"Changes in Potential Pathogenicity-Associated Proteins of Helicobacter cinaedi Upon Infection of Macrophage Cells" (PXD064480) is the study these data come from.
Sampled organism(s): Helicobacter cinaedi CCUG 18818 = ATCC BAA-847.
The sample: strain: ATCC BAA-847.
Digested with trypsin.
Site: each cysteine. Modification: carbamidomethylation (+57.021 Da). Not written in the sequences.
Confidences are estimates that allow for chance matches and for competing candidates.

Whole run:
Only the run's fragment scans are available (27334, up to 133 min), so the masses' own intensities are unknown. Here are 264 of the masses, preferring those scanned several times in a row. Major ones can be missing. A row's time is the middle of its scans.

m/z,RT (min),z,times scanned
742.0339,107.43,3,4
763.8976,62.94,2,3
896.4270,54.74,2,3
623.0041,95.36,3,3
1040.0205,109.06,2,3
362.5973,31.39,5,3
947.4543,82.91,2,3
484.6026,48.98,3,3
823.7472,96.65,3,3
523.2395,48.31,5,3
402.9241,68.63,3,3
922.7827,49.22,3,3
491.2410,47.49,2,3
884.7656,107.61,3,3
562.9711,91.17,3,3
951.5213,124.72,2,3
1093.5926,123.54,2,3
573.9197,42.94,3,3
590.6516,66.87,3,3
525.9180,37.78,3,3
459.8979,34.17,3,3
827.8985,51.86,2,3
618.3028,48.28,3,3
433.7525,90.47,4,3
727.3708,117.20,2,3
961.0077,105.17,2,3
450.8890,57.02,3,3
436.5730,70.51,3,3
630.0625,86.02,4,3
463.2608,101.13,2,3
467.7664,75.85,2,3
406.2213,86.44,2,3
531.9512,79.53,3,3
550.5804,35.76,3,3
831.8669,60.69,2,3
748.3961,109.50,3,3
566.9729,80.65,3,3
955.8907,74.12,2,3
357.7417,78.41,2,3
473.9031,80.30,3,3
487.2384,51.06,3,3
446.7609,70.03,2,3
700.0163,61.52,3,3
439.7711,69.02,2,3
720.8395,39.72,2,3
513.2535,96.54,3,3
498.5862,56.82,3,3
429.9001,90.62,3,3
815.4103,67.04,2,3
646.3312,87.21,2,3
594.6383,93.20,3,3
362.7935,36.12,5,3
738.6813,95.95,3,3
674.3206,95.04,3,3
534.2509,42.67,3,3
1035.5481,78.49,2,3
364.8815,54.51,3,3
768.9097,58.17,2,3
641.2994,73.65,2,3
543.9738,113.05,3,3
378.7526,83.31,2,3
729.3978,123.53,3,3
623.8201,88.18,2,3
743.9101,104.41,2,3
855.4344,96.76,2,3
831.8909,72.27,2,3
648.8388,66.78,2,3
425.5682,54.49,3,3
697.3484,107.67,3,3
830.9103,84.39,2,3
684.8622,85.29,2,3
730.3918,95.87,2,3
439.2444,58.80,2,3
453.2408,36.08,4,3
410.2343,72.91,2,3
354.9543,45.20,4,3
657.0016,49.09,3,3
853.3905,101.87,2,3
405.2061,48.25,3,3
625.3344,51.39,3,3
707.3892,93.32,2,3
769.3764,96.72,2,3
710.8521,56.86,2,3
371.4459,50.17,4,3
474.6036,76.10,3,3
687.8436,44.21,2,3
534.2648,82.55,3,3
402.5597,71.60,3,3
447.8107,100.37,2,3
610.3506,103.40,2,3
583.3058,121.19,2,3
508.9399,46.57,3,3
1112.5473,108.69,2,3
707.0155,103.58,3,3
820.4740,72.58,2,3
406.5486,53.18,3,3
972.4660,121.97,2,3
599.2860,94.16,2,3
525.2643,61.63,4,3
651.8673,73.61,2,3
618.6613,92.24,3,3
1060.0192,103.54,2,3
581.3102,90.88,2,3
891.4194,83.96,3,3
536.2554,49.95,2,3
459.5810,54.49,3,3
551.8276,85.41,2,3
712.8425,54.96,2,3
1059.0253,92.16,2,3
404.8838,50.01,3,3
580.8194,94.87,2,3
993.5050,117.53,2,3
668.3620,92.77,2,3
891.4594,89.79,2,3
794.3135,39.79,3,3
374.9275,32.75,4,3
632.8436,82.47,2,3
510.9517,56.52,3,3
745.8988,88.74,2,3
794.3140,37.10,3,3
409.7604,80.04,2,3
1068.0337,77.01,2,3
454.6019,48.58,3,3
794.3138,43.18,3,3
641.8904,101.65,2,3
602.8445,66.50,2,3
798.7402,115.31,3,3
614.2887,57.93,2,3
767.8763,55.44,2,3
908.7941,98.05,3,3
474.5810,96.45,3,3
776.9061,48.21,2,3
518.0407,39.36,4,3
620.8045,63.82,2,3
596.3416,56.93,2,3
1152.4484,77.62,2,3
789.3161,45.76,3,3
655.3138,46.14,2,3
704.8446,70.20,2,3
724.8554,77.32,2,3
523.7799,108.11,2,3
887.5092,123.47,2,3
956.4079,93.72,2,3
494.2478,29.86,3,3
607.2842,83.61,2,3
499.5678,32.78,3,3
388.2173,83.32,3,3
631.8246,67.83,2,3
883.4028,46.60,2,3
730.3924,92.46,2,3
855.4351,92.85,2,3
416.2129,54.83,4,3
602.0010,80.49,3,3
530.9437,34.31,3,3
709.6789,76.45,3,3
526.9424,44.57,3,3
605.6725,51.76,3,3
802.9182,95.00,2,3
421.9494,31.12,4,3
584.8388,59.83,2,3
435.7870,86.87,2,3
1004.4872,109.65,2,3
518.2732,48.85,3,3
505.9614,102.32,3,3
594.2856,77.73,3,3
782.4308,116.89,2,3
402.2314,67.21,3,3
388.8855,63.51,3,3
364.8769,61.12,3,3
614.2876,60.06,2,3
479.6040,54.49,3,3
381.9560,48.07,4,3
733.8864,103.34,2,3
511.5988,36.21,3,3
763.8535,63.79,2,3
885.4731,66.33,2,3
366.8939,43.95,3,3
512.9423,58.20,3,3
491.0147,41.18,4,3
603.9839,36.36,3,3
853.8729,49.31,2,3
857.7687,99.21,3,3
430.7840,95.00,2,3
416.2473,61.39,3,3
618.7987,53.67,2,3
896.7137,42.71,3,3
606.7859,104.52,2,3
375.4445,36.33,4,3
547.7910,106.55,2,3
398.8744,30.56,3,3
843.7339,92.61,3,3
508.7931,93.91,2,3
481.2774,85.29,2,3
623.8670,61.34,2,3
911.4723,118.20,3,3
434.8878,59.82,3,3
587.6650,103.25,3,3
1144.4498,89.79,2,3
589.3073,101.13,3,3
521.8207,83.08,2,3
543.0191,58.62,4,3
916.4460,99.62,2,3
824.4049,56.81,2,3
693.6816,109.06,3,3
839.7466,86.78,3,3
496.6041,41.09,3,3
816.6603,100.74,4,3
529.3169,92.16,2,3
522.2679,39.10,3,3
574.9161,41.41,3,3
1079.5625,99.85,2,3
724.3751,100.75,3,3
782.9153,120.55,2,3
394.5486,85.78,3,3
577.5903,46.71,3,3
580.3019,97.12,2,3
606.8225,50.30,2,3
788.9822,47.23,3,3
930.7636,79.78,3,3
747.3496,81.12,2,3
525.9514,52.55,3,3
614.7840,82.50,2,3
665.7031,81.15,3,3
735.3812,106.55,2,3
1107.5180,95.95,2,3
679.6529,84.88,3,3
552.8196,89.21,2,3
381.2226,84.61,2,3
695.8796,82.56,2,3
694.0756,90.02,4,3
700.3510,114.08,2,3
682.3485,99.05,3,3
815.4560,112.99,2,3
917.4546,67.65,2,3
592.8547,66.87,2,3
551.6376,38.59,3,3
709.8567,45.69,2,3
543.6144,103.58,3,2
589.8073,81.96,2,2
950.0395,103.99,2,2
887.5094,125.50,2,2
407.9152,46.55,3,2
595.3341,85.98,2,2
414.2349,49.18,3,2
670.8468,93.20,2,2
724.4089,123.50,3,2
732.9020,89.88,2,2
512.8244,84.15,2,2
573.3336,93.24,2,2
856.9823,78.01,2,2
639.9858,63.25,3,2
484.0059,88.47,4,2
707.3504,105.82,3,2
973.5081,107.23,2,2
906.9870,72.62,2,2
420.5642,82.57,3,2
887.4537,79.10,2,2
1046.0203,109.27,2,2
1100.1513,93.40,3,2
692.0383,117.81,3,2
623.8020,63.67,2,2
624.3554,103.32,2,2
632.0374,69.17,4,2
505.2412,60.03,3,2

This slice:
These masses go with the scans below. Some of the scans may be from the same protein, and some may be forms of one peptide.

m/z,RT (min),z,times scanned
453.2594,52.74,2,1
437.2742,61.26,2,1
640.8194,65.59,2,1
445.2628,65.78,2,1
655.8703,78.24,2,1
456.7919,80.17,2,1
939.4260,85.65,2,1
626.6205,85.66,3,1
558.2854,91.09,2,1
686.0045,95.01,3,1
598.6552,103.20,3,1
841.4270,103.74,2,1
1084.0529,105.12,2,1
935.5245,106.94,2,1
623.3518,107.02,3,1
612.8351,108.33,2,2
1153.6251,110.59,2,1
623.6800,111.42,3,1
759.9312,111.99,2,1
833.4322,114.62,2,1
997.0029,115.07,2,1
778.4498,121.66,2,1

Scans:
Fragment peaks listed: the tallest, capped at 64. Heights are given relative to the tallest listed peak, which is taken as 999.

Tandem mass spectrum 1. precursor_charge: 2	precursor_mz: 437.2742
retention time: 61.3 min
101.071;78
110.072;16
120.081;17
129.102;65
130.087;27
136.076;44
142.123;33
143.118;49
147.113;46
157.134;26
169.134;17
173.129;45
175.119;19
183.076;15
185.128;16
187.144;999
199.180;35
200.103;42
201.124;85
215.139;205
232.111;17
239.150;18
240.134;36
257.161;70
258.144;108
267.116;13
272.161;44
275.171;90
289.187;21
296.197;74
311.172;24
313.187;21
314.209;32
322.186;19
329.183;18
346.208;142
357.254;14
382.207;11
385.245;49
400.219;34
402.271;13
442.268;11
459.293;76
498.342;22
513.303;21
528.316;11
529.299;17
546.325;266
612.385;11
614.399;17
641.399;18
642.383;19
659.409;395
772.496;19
Assignments:
147.11	y(1)
275.17	y(2)
346.21	y(3)
459.29	y(4)
546.33	y(5)
659.41	y(6)
772.50	y(7)
215.14	b(2)
129.10	y(1)-H2O
130.09	y(1)-NH3
257.16	y(2)-H2O
258.14	y(2)-NH3
329.18	y(3)-NH3
442.27	y(4)-NH3
528.32	y(5)-H2O
529.30	y(5)-NH3
641.40	y(6)-H2O
642.38	y(6)-NH3
187.14	a(2)
157.13	internal LA-CO
173.13	internal IS-CO
185.13	internal LA
200.10	internal AQ
201.12	internal IS
272.16	internal SLA
296.20	internal LIS-H2O
313.19	internal LAQ
314.21	internal LIS
385.25	internal ISLA
400.22	internal SLAQ
101.07	Imm-Q
First choice: TLISLAQK
Match probability: 0.99
Alternatives: none

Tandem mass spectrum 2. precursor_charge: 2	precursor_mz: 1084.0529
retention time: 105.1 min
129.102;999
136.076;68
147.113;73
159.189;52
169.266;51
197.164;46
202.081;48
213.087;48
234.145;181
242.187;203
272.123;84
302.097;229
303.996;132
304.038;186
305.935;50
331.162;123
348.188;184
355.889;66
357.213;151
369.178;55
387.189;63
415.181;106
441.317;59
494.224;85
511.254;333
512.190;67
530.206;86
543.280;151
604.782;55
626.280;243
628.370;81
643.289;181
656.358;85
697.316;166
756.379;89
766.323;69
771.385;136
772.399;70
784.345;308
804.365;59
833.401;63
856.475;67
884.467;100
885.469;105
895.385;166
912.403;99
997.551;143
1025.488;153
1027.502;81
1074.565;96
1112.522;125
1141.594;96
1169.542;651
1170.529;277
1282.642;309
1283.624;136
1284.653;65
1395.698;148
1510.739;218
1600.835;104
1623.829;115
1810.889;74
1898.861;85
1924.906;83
Assignments:
147.11	y(1)
234.15	y(2)
348.19	y(3)
511.25	y(4)
626.28	y(5)
697.32	y(6)
784.35	y(7)
912.40	y(8)
1025.49	y(9)
1112.52	y(10)
1169.54	y(11)
1282.64	y(12)
1395.70	y(13)
1510.74	y(14)
1623.83	y(15)
1924.91	y(18)
242.19	b(2)
357.21	b(3)
543.28	b(5)
656.36	b(6)
771.39	b(7)
884.47	b(8)
997.55	b(9)
1141.59	b(11)
129.10	y(1)-H2O
331.16	y(3)-NH3
494.22	y(4)-NH3
766.32	y(7)-H2O
895.39	y(8)-NH3
628.37	a(6)
856.48	a(8)
202.08	internal NS
302.10	internal N[Deamidated]GE
415.18	internal N[Deamidated]GEI
136.08	Imm-Y
885.47	b(8) M+1
First choice: LKN[Deamidated]GEIDLLGSLQSADYNSK selected as M+1
Match probability: 0.90
Alternatives: none

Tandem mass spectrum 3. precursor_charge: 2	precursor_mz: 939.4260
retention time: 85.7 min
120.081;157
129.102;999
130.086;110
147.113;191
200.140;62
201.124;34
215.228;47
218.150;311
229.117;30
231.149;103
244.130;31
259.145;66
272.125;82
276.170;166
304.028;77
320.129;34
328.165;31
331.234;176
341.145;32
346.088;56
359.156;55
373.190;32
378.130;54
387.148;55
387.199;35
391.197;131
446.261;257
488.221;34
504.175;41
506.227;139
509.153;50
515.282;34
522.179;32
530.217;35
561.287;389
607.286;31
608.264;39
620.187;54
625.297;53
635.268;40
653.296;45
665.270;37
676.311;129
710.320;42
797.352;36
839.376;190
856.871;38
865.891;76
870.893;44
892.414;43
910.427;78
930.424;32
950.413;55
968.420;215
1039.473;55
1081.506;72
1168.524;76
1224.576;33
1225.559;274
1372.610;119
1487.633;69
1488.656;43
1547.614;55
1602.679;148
Assignments:
147.11	y(1)
218.15	y(2)
331.23	y(3)
446.26	y(4)
561.29	y(5)
676.31	y(6)
839.38	y(7)
968.42	y(8)
1081.51	y(9)
1168.52	y(10)
1225.56	y(11)
1372.61	y(12)
1602.68	y(14)
865.89	y(15)++
276.17	b(2)
391.20	b(3)
506.23	b(4)
653.30	b(5)
710.32	b(6)
797.35	b(7)
910.43	b(8)
1039.47	b(9)
1547.61	b(13)
129.10	y(1)-H2O
130.09	y(1)-NH3
200.14	y(2)-H2O
201.12	y(2)-NH3
950.41	y(8)-H2O
259.15	b(2)-NH3
373.19	b(3)-H2O
892.41	b(8)-H2O
625.30	a(5)
930.42	precursor-H2O++
229.12	internal DI
244.13	internal KD
346.09	internal DN[Deamidated]D
359.16	internal KDD
378.13	internal DDF
509.15	internal YDN[Deamidated]D
120.08	Imm-F
First choice: FKDDFGSIEYDN[Deamidated]DIAK
Match probability: 0.99
Alternatives: none

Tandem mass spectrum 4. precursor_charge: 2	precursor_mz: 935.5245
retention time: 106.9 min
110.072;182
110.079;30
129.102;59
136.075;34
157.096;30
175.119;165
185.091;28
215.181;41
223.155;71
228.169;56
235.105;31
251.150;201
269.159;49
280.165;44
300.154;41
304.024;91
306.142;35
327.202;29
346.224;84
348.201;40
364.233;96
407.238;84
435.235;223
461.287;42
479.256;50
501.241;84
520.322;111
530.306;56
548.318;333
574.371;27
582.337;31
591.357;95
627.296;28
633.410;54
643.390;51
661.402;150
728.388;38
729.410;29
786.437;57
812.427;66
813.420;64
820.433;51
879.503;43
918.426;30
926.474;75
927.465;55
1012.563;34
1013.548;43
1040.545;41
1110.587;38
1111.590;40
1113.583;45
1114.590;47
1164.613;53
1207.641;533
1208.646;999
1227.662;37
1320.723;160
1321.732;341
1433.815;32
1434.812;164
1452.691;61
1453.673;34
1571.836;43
Assignments:
175.12	y(1)
501.24	y(4)
812.43	y(7)
926.47	y(8)
1110.59	y(10)
1207.64	y(11)
1320.72	y(12)
1433.82	y(13)
185.09	b(2)
435.24	b(4)
548.32	b(5)
661.40	b(6)
280.17	b(3)-H2O
530.31	b(5)-H2O
643.39	b(6)-H2O
157.10	a(2)
407.24	a(4)
520.32	a(5)
633.41	a(6)
348.20	internal PIH
364.23	internal IHL
461.29	internal PIHL
574.37	internal PIHLL
110.07	Imm-H
1111.59	y(10) M+1
1208.65	y(11) M+1
1321.73	y(12) M+1
1434.81	y(13) M+1
First choice: SPIHLLPAINPLTPNDR selected as M+2
Match probability: 0.98
Alternatives: none

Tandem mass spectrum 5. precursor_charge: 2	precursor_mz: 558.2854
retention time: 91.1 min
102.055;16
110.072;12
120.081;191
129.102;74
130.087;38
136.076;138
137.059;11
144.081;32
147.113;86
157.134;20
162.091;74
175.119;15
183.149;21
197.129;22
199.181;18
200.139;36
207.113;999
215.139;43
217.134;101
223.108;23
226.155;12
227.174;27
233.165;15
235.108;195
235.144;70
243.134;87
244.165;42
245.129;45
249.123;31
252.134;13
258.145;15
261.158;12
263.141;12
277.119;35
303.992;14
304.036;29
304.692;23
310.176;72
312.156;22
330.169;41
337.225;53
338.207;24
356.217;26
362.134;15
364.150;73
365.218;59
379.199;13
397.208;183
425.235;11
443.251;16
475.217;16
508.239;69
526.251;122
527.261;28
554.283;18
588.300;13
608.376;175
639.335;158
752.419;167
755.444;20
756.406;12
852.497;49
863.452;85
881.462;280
Assignments:
147.11	y(1)
310.18	y(2)
397.21	y(3)
526.25	y(4)
639.34	y(5)
752.42	y(6)
881.46	y(7)
235.11	b(2)
364.15	b(3)
129.10	y(1)-H2O
130.09	y(1)-NH3
379.20	y(3)-H2O
508.24	y(4)-H2O
863.45	y(7)-H2O
207.11	a(2)
199.18	internal LL-CO
215.14	internal EL-CO
227.17	internal LL
243.13	internal EL
249.12	internal FE-CO
277.12	internal FE
312.16	internal LES-H2O
330.17	internal LES
338.21	internal ELL-H2O
356.22	internal ELL
443.25	internal LLES
102.06	Imm-E
120.08	Imm-F
136.08	Imm-Y
First choice: SFELLESYK
Match probability: 0.99
Alternatives: none

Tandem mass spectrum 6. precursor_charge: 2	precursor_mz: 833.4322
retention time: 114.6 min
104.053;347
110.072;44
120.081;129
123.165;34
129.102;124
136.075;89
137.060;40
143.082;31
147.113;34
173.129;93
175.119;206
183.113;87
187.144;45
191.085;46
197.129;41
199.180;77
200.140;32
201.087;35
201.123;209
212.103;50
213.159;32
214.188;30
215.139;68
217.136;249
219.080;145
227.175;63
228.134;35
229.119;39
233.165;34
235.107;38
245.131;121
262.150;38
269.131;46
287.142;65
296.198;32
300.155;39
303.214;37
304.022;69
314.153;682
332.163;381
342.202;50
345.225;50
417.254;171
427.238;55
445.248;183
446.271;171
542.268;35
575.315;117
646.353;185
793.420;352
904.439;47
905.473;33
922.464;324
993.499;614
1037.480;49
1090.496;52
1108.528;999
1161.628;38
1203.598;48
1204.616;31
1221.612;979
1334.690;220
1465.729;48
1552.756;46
Assignments:
175.12	y(1)
345.23	y(3)
446.27	y(4)
575.32	y(5)
646.35	y(6)
793.42	y(7)
922.46	y(8)
993.50	y(9)
1108.53	y(10)
1221.61	y(11)
1334.69	y(12)
1465.73	y(13)
1552.76	y(14)
201.12	b(2)
332.16	b(3)
445.25	b(4)
1203.60	y(11)-H2O
183.11	b(2)-H2O
314.15	b(3)-H2O
427.24	b(4)-H2O
173.13	a(2)
417.25	a(4)
191.09	internal SM-CO
199.18	internal II-CO
201.09	internal AE
217.14	internal MI-CO
219.08	internal SM
227.18	internal II
229.12	internal ID
245.13	internal MI
300.16	internal IDA
342.20	internal IID
104.05	Imm-M
120.08	Imm-F
First choice: ISMIIDAEFAETAVR
Match probability: 0.99
Alternatives: none

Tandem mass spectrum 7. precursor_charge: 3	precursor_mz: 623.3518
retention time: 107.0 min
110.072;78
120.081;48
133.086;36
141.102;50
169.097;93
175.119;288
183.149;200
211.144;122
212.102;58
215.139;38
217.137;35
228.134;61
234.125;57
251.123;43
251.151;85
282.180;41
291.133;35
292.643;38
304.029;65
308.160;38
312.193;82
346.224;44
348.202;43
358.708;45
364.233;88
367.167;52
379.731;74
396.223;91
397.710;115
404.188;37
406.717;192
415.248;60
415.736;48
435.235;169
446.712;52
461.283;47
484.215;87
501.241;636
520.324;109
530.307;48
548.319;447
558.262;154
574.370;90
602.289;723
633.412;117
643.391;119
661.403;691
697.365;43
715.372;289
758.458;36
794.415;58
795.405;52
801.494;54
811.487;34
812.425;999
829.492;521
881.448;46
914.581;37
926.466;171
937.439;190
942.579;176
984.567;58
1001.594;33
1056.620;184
Assignments:
175.12	y(1)
404.19	y(3)
501.24	y(4)
251.12	y(4)++
602.29	y(5)
715.37	y(6)
812.43	y(7)
406.72	y(7)++
926.47	y(8)
435.24	b(4)
548.32	b(5)
661.40	b(6)
758.46	b(7)
379.73	b(7)++
829.49	b(8)
415.25	b(8)++
942.58	b(9)
1056.62	b(10)
484.22	y(4)-NH3
292.64	y(5)-H2O++
697.37	y(6)-H2O
794.42	y(7)-H2O
795.41	y(7)-NH3
397.71	y(7)-H2O++
530.31	b(5)-H2O
643.39	b(6)-H2O
811.49	b(8)-H2O
520.32	a(5)
633.41	a(6)
801.49	a(8)
914.58	a(9)
141.10	internal PA-CO
169.10	internal PA
183.15	internal PI-CO
211.14	internal PI
212.10	internal NP
215.14	internal LT
228.13	internal IN
251.15	internal IH
282.18	internal LPA
312.19	internal PLT
348.20	internal PIH
364.23	internal IHL
396.22	internal PAIN
461.28	internal PIHL
574.37	internal PIHLL
110.07	Imm-H
First choice: SPIHLLPAINPLTPNDR
Match probability: 0.99
Alternatives: none

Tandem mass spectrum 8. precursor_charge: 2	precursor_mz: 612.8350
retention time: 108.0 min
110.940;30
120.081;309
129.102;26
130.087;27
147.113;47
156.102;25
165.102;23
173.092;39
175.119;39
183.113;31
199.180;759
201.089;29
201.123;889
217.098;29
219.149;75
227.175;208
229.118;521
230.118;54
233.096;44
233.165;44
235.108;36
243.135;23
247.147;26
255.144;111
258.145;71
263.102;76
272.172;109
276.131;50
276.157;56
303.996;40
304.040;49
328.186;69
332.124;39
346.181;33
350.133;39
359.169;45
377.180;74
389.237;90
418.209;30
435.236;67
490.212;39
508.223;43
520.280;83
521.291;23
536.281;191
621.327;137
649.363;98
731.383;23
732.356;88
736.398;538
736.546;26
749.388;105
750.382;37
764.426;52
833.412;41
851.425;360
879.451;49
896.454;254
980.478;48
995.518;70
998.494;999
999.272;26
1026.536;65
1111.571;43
Assignments:
175.12	y(1)
272.17	y(2)
435.24	y(3)
536.28	y(4)
649.36	y(5)
736.40	y(6)
851.43	y(7)
998.49	y(8)
1111.57	y(9)
227.18	b(2)
255.14	y(2)-NH3
418.21	y(3)-NH3
833.41	y(7)-H2O
980.48	y(8)-H2O
199.18	a(2)
183.11	internal SL-H2O
201.12	internal SL
235.11	internal FD-CO
263.10	internal FD
332.12	internal FDS-H2O
350.13	internal FDS
120.08	Imm-F
First choice: LIFDSLTYPR
Match probability: 0.99
Alternatives: none
Probably mixed in: DLVFQTMIEK, charge 2, m/z 612.32; its peaks: y(1) 147.11, b(2) 229.12, y(2) 276.16, b(3) 328.19, y(3) 389.24, y(4) 520.28, y(5) 621.33, y(6) 749.39, y(7) 896.45, y(8) 995.52

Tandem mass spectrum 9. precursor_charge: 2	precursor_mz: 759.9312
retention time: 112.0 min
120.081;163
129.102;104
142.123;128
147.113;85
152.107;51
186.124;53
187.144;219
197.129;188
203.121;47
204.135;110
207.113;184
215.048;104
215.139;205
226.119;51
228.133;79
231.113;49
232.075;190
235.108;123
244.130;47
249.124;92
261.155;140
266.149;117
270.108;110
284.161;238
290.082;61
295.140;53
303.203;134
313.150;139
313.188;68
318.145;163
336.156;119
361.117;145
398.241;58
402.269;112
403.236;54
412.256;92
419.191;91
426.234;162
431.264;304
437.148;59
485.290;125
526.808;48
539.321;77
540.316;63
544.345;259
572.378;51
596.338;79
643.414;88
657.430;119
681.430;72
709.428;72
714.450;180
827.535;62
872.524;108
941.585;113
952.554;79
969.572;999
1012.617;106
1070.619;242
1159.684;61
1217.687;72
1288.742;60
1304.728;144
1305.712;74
Assignments:
147.11	y(1)
261.16	y(2)
431.26	y(4)
544.35	y(5)
657.43	y(6)
872.52	y(8)
969.57	y(9)
485.29	y(9)++
1070.62	y(10)
1217.69	y(11)
1304.73	y(12)
215.14	b(2)
129.10	y(1)-H2O
244.13	y(2)-NH3
952.55	y(9)-NH3
526.81	y(10)-H2O++
197.13	b(2)-H2O
284.16	b(3)-H2O
187.14	a(2)
207.11	internal SF-CO
228.13	internal LN
231.11	internal FT-H2O
235.11	internal SF
249.12	internal FT
295.14	internal PSQ-H2O
313.15	internal PSQ
318.15	internal TSF-H2O
336.16	internal TSF
398.24	internal LGLN
412.26	internal QILG
426.23	internal PSQI
539.32	internal PSQIL
596.34	internal PSQILG
120.08	Imm-F
First choice: LTSFTPSQILGLNK
Match probability: 0.99
Alternatives: none
Probably mixed in: ACEFANIAAAVVVGK, charge 2, m/z 760.40; its peaks: y(2) 204.14, b(2) 232.08, y(3) 303.20, b(3) 361.12, y(4) 402.27, y(6) 572.38, y(7) 643.41, y(8) 714.45, y(9) 827.54, y(11) 1012.62, y(12) 1159.68

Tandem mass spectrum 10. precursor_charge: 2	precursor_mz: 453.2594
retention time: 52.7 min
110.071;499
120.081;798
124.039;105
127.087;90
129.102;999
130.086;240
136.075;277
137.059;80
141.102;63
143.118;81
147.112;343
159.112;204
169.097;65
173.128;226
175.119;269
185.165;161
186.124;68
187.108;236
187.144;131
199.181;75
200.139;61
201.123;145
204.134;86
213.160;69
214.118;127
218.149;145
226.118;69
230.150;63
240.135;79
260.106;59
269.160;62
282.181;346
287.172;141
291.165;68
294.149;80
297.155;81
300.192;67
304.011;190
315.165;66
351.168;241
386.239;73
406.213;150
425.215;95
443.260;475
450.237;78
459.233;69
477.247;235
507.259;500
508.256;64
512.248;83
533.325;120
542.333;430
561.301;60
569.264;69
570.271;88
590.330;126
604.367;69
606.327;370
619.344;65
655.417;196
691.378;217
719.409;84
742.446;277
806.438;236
Assignments:
147.11	y(1)
294.15	y(2)
351.17	y(3)
450.24	y(4)
507.26	y(5)
606.33	y(6)
719.41	y(7)
806.44	y(8)
187.11	b(2)
300.19	b(3)
129.10	y(1)-H2O
130.09	y(1)-NH3
230.15	y(2)-CH4SO
287.17	y(3)-CH4SO
386.24	y(4)-CH4SO
443.26	y(5)-CH4SO
742.45	y(8)-CH4SO
169.10	b(2)-H2O
282.18	b(3)-H2O
159.11	a(2)
214.12	internal GVG
First choice: VSIVGVGM[Oxidation]K
Match probability: 0.99
Alternatives: none

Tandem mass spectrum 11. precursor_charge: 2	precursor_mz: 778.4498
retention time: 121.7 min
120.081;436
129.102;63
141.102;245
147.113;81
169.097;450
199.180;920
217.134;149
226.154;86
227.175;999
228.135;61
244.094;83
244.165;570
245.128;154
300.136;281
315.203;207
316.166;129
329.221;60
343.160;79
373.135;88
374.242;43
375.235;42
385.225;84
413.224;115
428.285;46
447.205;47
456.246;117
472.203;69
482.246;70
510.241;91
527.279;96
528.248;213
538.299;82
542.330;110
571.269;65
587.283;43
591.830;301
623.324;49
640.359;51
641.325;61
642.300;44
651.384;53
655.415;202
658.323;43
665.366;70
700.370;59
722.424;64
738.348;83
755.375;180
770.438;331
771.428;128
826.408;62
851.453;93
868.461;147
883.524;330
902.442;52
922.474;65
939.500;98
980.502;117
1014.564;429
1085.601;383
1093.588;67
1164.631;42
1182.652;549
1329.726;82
Assignments:
147.11	y(1)
244.17	y(2)
315.20	y(3)
428.29	y(4)
655.42	y(6)
770.44	y(7)
883.52	y(8)
1085.60	y(10)
1182.65	y(11)
591.83	y(11)++
1329.73	y(12)
665.37	y(12)++
227.18	b(2)
374.24	b(3)
542.33	b(5)
1014.56	b(9)
129.10	y(1)-H2O
226.15	y(2)-H2O
1164.63	y(11)-H2O
199.18	a(2)
141.10	internal PA-CO
169.10	internal PA
217.13	internal FP-CO
228.14	internal LN
245.13	internal FP
300.14	internal PAM
316.17	internal FPA
343.16	internal DLN
413.22	internal PAMI
447.21	internal FPAM
456.25	internal IDLN
528.25	internal PAMID
120.08	Imm-F
First choice: ILFPAMIDLNIAPK
Match probability: 0.99
Alternatives: none

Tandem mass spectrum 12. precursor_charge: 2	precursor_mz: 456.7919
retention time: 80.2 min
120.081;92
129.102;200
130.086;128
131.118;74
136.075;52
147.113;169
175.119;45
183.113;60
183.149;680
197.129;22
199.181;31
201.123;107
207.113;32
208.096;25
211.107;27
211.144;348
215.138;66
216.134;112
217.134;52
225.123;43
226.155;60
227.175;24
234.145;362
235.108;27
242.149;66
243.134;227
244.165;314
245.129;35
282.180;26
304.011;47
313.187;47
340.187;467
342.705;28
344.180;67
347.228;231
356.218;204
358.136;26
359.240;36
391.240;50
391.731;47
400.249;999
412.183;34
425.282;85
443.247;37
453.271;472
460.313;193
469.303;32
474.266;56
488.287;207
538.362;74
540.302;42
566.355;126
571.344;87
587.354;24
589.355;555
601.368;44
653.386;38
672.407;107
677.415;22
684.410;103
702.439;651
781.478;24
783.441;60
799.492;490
Assignments:
147.11	y(1)
234.15	y(2)
347.23	y(3)
460.31	y(4)
589.36	y(5)
702.44	y(6)
799.49	y(7)
400.25	y(7)++
211.14	b(2)
453.27	b(4)
566.36	b(5)
129.10	y(1)-H2O
130.09	y(1)-NH3
216.13	y(2)-H2O
571.34	y(5)-H2O
781.48	y(7)-H2O
391.24	y(7)-H2O++
183.15	a(2)
538.36	a(5)
183.11	internal IS-H2O
199.18	internal II-CO
201.12	internal IS
215.14	internal LE-CO
225.12	internal LE-H2O
227.18	internal II
243.13	internal LE
340.19	internal PLE
356.22	internal LEI
443.25	internal EIIS
469.30	internal LEII
653.39	internal PLEIIS
First choice: IPLEIISK
Match probability: 0.99
Alternatives: none

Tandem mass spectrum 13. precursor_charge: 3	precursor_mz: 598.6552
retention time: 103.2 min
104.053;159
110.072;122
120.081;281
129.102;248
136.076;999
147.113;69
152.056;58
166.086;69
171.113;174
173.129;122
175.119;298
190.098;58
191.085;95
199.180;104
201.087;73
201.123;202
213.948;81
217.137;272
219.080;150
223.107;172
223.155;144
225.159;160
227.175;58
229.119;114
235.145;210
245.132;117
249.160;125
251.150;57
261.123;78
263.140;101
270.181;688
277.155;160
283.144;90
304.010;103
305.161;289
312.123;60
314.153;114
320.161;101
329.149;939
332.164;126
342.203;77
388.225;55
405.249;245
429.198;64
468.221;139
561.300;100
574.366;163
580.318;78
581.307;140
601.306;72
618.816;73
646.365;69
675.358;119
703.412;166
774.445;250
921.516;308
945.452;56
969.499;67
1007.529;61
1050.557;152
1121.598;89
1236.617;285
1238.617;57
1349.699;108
Relative to scan 6, this peptide measures about 128.09 Da heavier. The peaks in common include scan 6's b(2) and b(3). Shifted by that mass: that scan's y(4) to 574.37 (y(5) here), y(5) to 703.41 (y(6) here), y(6) to 774.45 (y(7) here), y(7) to 921.52 (y(8) here), y(8) to 1050.56 (y(9) here).
Assignments:
147.11	y(1)
574.37	y(5)
703.41	y(6)
774.45	y(7)
921.52	y(8)
1050.56	y(9)
1121.60	y(10)
561.30	y(10)++
1236.62	y(11)
618.82	y(11)++
1349.70	y(12)
675.36	y(12)++
201.12	b(2)
332.16	b(3)
129.10	y(1)-H2O
314.15	b(3)-H2O
173.13	a(2)
342.20	internal IID
429.20	internal IDAE
104.05	Imm-M
120.08	Imm-F
First choice: ISMIIDAEFAETAVRK
Match probability: 0.99
Alternatives: none

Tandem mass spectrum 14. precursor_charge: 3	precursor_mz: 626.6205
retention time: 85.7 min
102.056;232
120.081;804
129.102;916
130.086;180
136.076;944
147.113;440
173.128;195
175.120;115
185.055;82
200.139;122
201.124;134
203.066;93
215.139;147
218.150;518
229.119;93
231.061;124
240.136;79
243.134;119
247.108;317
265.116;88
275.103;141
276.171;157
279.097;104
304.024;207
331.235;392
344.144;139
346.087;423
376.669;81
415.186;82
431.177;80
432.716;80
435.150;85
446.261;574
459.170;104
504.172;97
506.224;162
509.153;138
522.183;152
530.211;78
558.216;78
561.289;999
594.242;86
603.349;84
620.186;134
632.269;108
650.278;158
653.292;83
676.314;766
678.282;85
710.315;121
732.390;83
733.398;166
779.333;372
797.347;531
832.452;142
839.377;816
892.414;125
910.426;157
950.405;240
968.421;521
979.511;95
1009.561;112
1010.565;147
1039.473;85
Same neutral mass as scan 3, at another charge and at about the same time. Shared peaks include that scan's y(1), y(2), y(3), y(4), y(5), y(6), y(7) and y(8).
Assignments:
147.11	y(1)
218.15	y(2)
331.24	y(3)
446.26	y(4)
561.29	y(5)
676.31	y(6)
839.38	y(7)
968.42	y(8)
276.17	b(2)
506.22	b(4)
653.29	b(5)
710.32	b(6)
797.35	b(7)
910.43	b(8)
1039.47	b(9)
129.10	y(1)-H2O
130.09	y(1)-NH3
200.14	y(2)-H2O
201.12	y(2)-NH3
950.41	y(8)-H2O
779.33	b(7)-H2O
892.41	b(8)-H2O
650.28	b(11)-H2O++
203.07	internal DD-CO
215.14	internal IE-CO
229.12	internal DI
231.06	internal DD
243.13	internal IE
279.10	internal YD
344.14	internal N[Deamidated]DI
346.09	internal DN[Deamidated]D
435.15	internal DDFG
459.17	internal DN[Deamidated]DI
509.15	internal YDN[Deamidated]D
102.06	Imm-E
120.08	Imm-F
136.08	Imm-Y
First choice: FKDDFGSIEYDN[Deamidated]DIAK
Match probability: 0.99
Alternatives: none

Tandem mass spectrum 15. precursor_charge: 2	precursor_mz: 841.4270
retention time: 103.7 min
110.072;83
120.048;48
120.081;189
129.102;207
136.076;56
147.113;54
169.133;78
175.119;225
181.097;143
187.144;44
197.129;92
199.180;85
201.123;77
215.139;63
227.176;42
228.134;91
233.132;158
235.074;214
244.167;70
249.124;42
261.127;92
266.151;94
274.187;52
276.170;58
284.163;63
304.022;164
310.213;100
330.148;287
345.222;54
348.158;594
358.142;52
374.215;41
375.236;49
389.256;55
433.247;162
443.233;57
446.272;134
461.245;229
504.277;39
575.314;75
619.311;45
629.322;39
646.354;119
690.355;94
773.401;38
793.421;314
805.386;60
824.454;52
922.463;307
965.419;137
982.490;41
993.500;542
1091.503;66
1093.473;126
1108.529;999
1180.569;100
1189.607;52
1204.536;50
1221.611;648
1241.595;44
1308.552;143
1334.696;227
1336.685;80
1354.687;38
Against scan 6, the neutral mass is about 15.99 Da heavier. Recurring here: that scan's y(5), y(6), y(7), y(8), y(9), y(10), y(11) and y(12). Shifted by that mass: scan 6's b(3) to 348.16, b(4) to 461.25.
Assignments:
175.12	y(1)
274.19	y(2)
345.22	y(3)
446.27	y(4)
575.31	y(5)
646.35	y(6)
793.42	y(7)
922.46	y(8)
993.50	y(9)
1108.53	y(10)
1221.61	y(11)
1334.70	y(12)
201.12	b(2)
348.16	b(3)
461.25	b(4)
629.32	y(6)-NH3
1091.50	y(10)-NH3
330.15	b(3)-H2O
443.23	b(4)-H2O
433.25	a(4)
199.18	internal II-CO
227.18	internal II
233.13	internal M[Oxidation]I-CO
235.07	internal SM[Oxidation]
261.13	internal M[Oxidation]I
120.08	Imm-F
First choice: ISM[Oxidation]IIDAEFAETAVR
Match probability: 0.99
Alternatives: none
Probably mixed in: GGLFSQQCDWESLR, charge 2, m/z 841.88; its peaks: b(3) 228.13, y(3) 375.24, y(4) 504.28, y(5) 690.36, y(6) 805.39, y(7) 965.42, y(8) 1093.47

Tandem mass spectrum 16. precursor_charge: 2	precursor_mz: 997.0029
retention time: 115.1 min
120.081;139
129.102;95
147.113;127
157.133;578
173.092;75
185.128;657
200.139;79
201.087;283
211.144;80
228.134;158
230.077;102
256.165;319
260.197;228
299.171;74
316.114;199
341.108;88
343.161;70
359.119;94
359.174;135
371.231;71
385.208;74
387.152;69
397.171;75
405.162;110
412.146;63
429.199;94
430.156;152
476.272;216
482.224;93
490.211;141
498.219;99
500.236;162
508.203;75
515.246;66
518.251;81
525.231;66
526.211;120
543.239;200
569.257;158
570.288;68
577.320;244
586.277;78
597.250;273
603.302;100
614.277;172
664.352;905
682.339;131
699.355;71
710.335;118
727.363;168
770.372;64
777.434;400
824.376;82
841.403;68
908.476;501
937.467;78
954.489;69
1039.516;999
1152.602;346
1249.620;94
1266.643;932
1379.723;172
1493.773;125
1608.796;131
Assignments:
147.11	y(1)
260.20	y(2)
476.27	y(4)
577.32	y(5)
664.35	y(6)
777.43	y(7)
908.48	y(8)
1039.52	y(9)
1152.60	y(10)
1266.64	y(11)
1379.72	y(12)
1493.77	y(13)
1608.80	y(14)
185.13	b(2)
256.17	b(3)
385.21	b(4)
500.24	b(5)
614.28	b(6)
727.36	b(7)
841.40	b(8)
954.49	b(9)
129.10	y(1)-H2O
371.23	y(3)-H2O
1249.62	y(11)-NH3
482.22	b(5)-H2O
597.25	b(6)-NH3
710.34	b(7)-NH3
824.38	b(8)-NH3
937.47	b(9)-NH3
157.13	a(2)
173.09	internal AE-CO
200.14	internal NI-CO
201.09	internal AE
228.13	internal NI
230.08	internal DN
316.11	internal AED
341.11	internal EDN-H2O
343.16	internal DNI
359.12	internal EDN
359.17	internal NIM
405.16	internal STSE
429.20	internal LAED
430.16	internal AEDN
First choice: ALAEDNINIMMISTSEIK
Match probability: 0.99
Alternatives: none

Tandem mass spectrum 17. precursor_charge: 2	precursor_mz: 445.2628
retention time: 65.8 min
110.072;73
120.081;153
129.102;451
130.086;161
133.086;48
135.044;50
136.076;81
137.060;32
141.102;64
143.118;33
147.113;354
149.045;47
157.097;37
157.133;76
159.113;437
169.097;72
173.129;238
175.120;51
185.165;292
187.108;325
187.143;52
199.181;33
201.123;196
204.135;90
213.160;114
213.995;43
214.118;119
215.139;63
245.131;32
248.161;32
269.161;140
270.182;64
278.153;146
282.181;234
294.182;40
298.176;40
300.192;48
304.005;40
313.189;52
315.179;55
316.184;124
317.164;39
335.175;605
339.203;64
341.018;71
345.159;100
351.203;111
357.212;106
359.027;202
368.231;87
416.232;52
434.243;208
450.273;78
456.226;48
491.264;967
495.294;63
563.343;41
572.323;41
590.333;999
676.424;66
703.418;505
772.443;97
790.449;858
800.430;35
Relative to scan 10, this peptide measures about 15.99 Da lighter. Recurring here: scan 10's b(2), b(3) and y(1). Shifted by that mass: that scan's y(2) to 278.15, y(3) to 335.18, y(4) to 434.24, y(5) to 491.26, y(6) to 590.33.
Assignments:
147.11	y(1)
278.15	y(2)
335.18	y(3)
434.24	y(4)
491.26	y(5)
590.33	y(6)
703.42	y(7)
790.45	y(8)
187.11	b(2)
300.19	b(3)
129.10	y(1)-H2O
130.09	y(1)-NH3
317.16	y(3)-H2O
416.23	y(4)-H2O
772.44	y(8)-H2O
169.10	b(2)-H2O
282.18	b(3)-H2O
159.11	a(2)
157.10	internal VG
173.13	internal SI-CO
185.17	internal IV-CO
201.12	internal SI
213.16	internal IV
214.12	internal GVG
270.18	internal IVG
313.19	internal VGVG
345.16	internal GVGM
357.21	internal SIVG
First choice: VSIVGVGMK
Match probability: 0.99
Alternatives: none

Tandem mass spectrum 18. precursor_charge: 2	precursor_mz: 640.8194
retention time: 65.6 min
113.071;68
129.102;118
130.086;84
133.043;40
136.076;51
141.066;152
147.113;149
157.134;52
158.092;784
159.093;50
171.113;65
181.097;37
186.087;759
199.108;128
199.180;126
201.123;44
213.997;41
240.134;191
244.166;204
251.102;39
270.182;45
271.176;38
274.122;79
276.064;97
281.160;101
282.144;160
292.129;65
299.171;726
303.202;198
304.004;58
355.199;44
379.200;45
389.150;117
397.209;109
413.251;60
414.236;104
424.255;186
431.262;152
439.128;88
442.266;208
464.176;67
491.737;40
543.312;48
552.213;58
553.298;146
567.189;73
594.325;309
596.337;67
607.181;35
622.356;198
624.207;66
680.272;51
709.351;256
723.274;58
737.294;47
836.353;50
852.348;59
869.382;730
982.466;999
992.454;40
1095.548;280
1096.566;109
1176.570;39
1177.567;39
Assignments:
147.11	y(1)
303.20	y(3)
431.26	y(4)
594.33	y(5)
709.35	y(6)
869.38	y(7)
982.47	y(8)
491.74	y(8)++
1095.55	y(9)
186.09	b(2)
299.17	b(3)
129.10	y(1)-H2O
130.09	y(1)-NH3
413.25	y(4)-H2O
414.24	y(4)-NH3
852.35	y(7)-NH3
281.16	b(3)-H2O
282.14	b(3)-NH3
158.09	a(2)
271.18	a(3)
274.12	internal LC
276.06	internal CD
292.13	internal YQ
389.15	internal LCD
439.13	internal CDY
464.18	internal DYQG
552.21	internal LCDY
567.19	internal CDYQ
133.04	Imm-C(cam)
136.08	Imm-Y
First choice: NAILCDYQGVK
Match probability: 0.99
Alternatives: none

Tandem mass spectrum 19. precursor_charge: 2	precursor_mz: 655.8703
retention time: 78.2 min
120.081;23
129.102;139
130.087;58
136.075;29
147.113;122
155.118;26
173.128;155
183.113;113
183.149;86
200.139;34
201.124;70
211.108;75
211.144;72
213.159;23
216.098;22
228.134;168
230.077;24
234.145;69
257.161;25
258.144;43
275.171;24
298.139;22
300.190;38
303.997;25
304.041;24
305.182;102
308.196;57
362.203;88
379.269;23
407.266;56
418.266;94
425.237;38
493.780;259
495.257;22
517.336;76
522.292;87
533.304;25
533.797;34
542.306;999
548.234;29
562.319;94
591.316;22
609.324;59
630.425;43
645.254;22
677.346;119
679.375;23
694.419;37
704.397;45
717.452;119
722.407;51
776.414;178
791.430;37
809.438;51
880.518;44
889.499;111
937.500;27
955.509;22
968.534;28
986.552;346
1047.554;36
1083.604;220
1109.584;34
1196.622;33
Assignments:
147.11	y(1)
275.17	y(2)
362.20	y(3)
562.32	y(5)
677.35	y(6)
776.41	y(7)
889.50	y(8)
986.55	y(9)
493.78	y(9)++
1083.60	y(10)
542.31	y(10)++
228.13	b(2)
129.10	y(1)-H2O
130.09	y(1)-NH3
257.16	y(2)-H2O
258.14	y(2)-NH3
968.53	y(9)-H2O
533.30	y(10)-H2O++
533.80	y(10)-NH3++
211.11	b(2)-NH3
200.14	a(2)
183.15	internal PL-CO
211.14	internal PL
213.16	internal LV
216.10	internal SQ
308.20	internal PPL
407.27	internal PPLV
425.24	internal PLVD
522.29	internal PPLVD
609.32	internal PPLVDS
First choice: LNPPLVDSISQK
Match probability: 0.99
Alternatives: none
Probably mixed in: LSDNYSIVIASK, charge 2, m/z 655.35; its peaks: b(2) 201.12, y(2) 234.15, y(3) 305.18, y(4) 418.27, y(5) 517.34, y(7) 717.45, y(8) 880.52, y(10) 1109.58, y(11) 1196.62

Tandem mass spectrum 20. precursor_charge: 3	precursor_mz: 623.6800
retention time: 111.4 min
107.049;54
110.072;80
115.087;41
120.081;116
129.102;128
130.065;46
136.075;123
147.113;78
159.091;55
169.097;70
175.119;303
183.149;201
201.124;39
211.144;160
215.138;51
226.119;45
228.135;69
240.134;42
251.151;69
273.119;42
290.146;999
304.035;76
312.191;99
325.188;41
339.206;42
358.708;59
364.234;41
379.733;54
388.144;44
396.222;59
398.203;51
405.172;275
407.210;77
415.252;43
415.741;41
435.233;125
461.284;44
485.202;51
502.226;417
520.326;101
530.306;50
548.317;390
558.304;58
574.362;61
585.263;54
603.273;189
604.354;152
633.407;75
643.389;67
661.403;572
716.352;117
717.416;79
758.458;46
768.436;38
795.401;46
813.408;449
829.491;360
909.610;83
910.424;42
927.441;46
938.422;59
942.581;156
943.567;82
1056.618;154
Against scan 7, this peptide measures about 0.98 Da heavier. The peaks in common include that scan's b(6), b(7), b(7)++, b(8), b(8)++, b(9), b(10) and y(1). Moved by the same mass: scan 7's y(3) to 405.17, y(4) to 502.23, y(5) to 603.27, y(6) to 716.35, y(7) to 813.41.
Assignments:
175.12	y(1)
290.15	y(2)
405.17	y(3)
502.23	y(4)
603.27	y(5)
716.35	y(6)
813.41	y(7)
407.21	y(7)++
927.44	y(8)
435.23	b(4)
548.32	b(5)
661.40	b(6)
758.46	b(7)
379.73	b(7)++
829.49	b(8)
415.25	b(8)++
942.58	b(9)
1056.62	b(10)
273.12	y(2)-NH3
388.14	y(3)-NH3
485.20	y(4)-NH3
585.26	y(5)-H2O
795.40	y(7)-H2O
398.20	y(7)-H2O++
910.42	y(8)-NH3
530.31	b(5)-H2O
643.39	b(6)-H2O
520.33	a(5)
633.41	a(6)
169.10	internal PA
183.15	internal PI-CO
211.14	internal PI
215.14	internal LT
228.14	internal IN
251.15	internal IH
312.19	internal PLT
325.19	internal INP
364.23	internal IHL
396.22	internal PAIN
461.28	internal PIHL
110.07	Imm-H
First choice: SPIHLLPAINPLTPN[Deamidated]DR
Match probability: 0.99
Alternatives: none

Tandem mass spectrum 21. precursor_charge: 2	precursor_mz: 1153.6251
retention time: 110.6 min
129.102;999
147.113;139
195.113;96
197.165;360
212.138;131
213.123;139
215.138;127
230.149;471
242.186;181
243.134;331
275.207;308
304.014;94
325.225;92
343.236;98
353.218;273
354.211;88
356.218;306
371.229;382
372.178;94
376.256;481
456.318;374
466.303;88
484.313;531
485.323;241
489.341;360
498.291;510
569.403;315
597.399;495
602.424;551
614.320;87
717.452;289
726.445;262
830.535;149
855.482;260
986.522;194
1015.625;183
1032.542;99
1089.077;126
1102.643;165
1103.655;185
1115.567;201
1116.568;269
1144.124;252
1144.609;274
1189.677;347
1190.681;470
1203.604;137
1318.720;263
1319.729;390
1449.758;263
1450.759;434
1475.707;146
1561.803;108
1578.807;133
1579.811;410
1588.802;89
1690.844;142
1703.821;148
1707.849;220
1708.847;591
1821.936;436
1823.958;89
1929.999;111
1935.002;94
Assignments: no ion series assigned
First choice: no peptide assigned

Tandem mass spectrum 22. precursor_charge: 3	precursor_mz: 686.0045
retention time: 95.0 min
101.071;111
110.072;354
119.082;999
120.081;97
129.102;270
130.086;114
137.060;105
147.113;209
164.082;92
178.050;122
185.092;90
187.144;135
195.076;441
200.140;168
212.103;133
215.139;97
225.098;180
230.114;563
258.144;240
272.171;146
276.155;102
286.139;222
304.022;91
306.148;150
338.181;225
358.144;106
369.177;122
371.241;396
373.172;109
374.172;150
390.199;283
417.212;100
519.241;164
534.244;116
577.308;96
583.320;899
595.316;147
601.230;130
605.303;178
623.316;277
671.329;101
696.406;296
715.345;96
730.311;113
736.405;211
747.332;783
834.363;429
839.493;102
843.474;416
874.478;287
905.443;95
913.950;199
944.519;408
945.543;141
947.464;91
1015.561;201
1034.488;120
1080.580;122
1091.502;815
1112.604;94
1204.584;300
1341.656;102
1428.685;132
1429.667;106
Assignments:
147.11	y(1)
276.16	y(2)
390.20	y(3)
519.24	y(4)
747.33	y(6)
374.17	y(6)++
834.36	y(7)
947.46	y(8)
1034.49	y(9)
1091.50	y(10)
1204.58	y(11)
1341.66	y(12)
671.33	y(12)++
1428.69	y(13)
913.95	y(17)++
230.11	b(2)
129.10	y(1)-H2O
130.09	y(1)-NH3
258.14	y(2)-H2O
373.17	y(3)-NH3
730.31	y(6)-NH3
905.44	y(17)-NH3++
212.10	b(2)-H2O
286.14	internal N[Deamidated]GL
338.18	internal ISH
358.14	internal PME
601.23	internal PMENE
101.07	Imm-Q
110.07	Imm-H
First choice: TQN[Deamidated]GLISHIGSLSPMENEK
Match probability: 0.90
Alternatives: none

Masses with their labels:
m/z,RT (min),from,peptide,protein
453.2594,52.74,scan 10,VSIVGVGM[Oxidation]K,lysC
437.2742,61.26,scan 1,TLISLAQK,Amidohydrolase family protein (A0AAI8QGR0)
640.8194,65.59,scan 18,NAILCDYQGVK,Amidohydrolase family protein (A0AAI8QGR0)
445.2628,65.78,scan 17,VSIVGVGMK,lysC
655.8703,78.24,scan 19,LNPPLVDSISQK,Amidohydrolase family protein (A0AAI8QGR0)
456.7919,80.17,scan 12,IPLEIISK,Amidohydrolase family protein (A0AAI8QGR0)
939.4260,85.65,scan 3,FKDDFGSIEYDN[Deamidated]DIAK,lysC
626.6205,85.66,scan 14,FKDDFGSIEYDN[Deamidated]DIAK,lysC
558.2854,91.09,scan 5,SFELLESYK,Amidohydrolase family protein (A0AAI8QGR0)
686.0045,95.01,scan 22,TQN[Deamidated]GLISHIGSLSPMENEK,Amidohydrolase family protein (A0AAI8QGR0)
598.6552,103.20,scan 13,ISMIIDAEFAETAVRK,lysC
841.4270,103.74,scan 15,ISM[Oxidation]IIDAEFAETAVR,lysC
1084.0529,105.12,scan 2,LKN[Deamidated]GEIDLLGSLQSADYNSK selected as M+1,Amidohydrolase family protein (A0AAI8QGR0)
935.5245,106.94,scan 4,SPIHLLPAINPLTPNDR selected as M+2,Amidohydrolase family protein (A0AAI8QGR0)
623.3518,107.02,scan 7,SPIHLLPAINPLTPNDR,Amidohydrolase family protein (A0AAI8QGR0)
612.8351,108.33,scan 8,LIFDSLTYPR,Amidohydrolase family protein (A0AAI8QGR0)
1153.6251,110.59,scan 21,unknown,-
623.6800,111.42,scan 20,SPIHLLPAINPLTPN[Deamidated]DR,Amidohydrolase family protein (A0AAI8QGR0)
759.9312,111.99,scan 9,LTSFTPSQILGLNK,Amidohydrolase family protein (A0AAI8QGR0)
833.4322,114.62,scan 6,ISMIIDAEFAETAVR,lysC
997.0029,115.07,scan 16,ALAEDNINIMMISTSEIK,lysC
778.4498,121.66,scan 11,ILFPAMIDLNIAPK,Amidohydrolase family protein (A0AAI8QGR0)

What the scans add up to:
- Scans 1, 2, 4, 5, 7, 8, 9, 11, 12, 18, 19, 20 and 22: 11 peptides of Amidohydrolase family protein (pyrC_1, A0AAI8QGR0). These scans cover residues 5-15, 21-39, 47-60, 68-75, 110-126, 217-235, 268-279, 285-304 and 336-357 of its 411 residues.
- Scans 3, 6, 10, 13, 14, 15, 16 and 17: 5 peptides of Aspartokinase (lysC, A0AAI8ML20). These scans cover residues 323-347 and 359-392 of its 401 residues.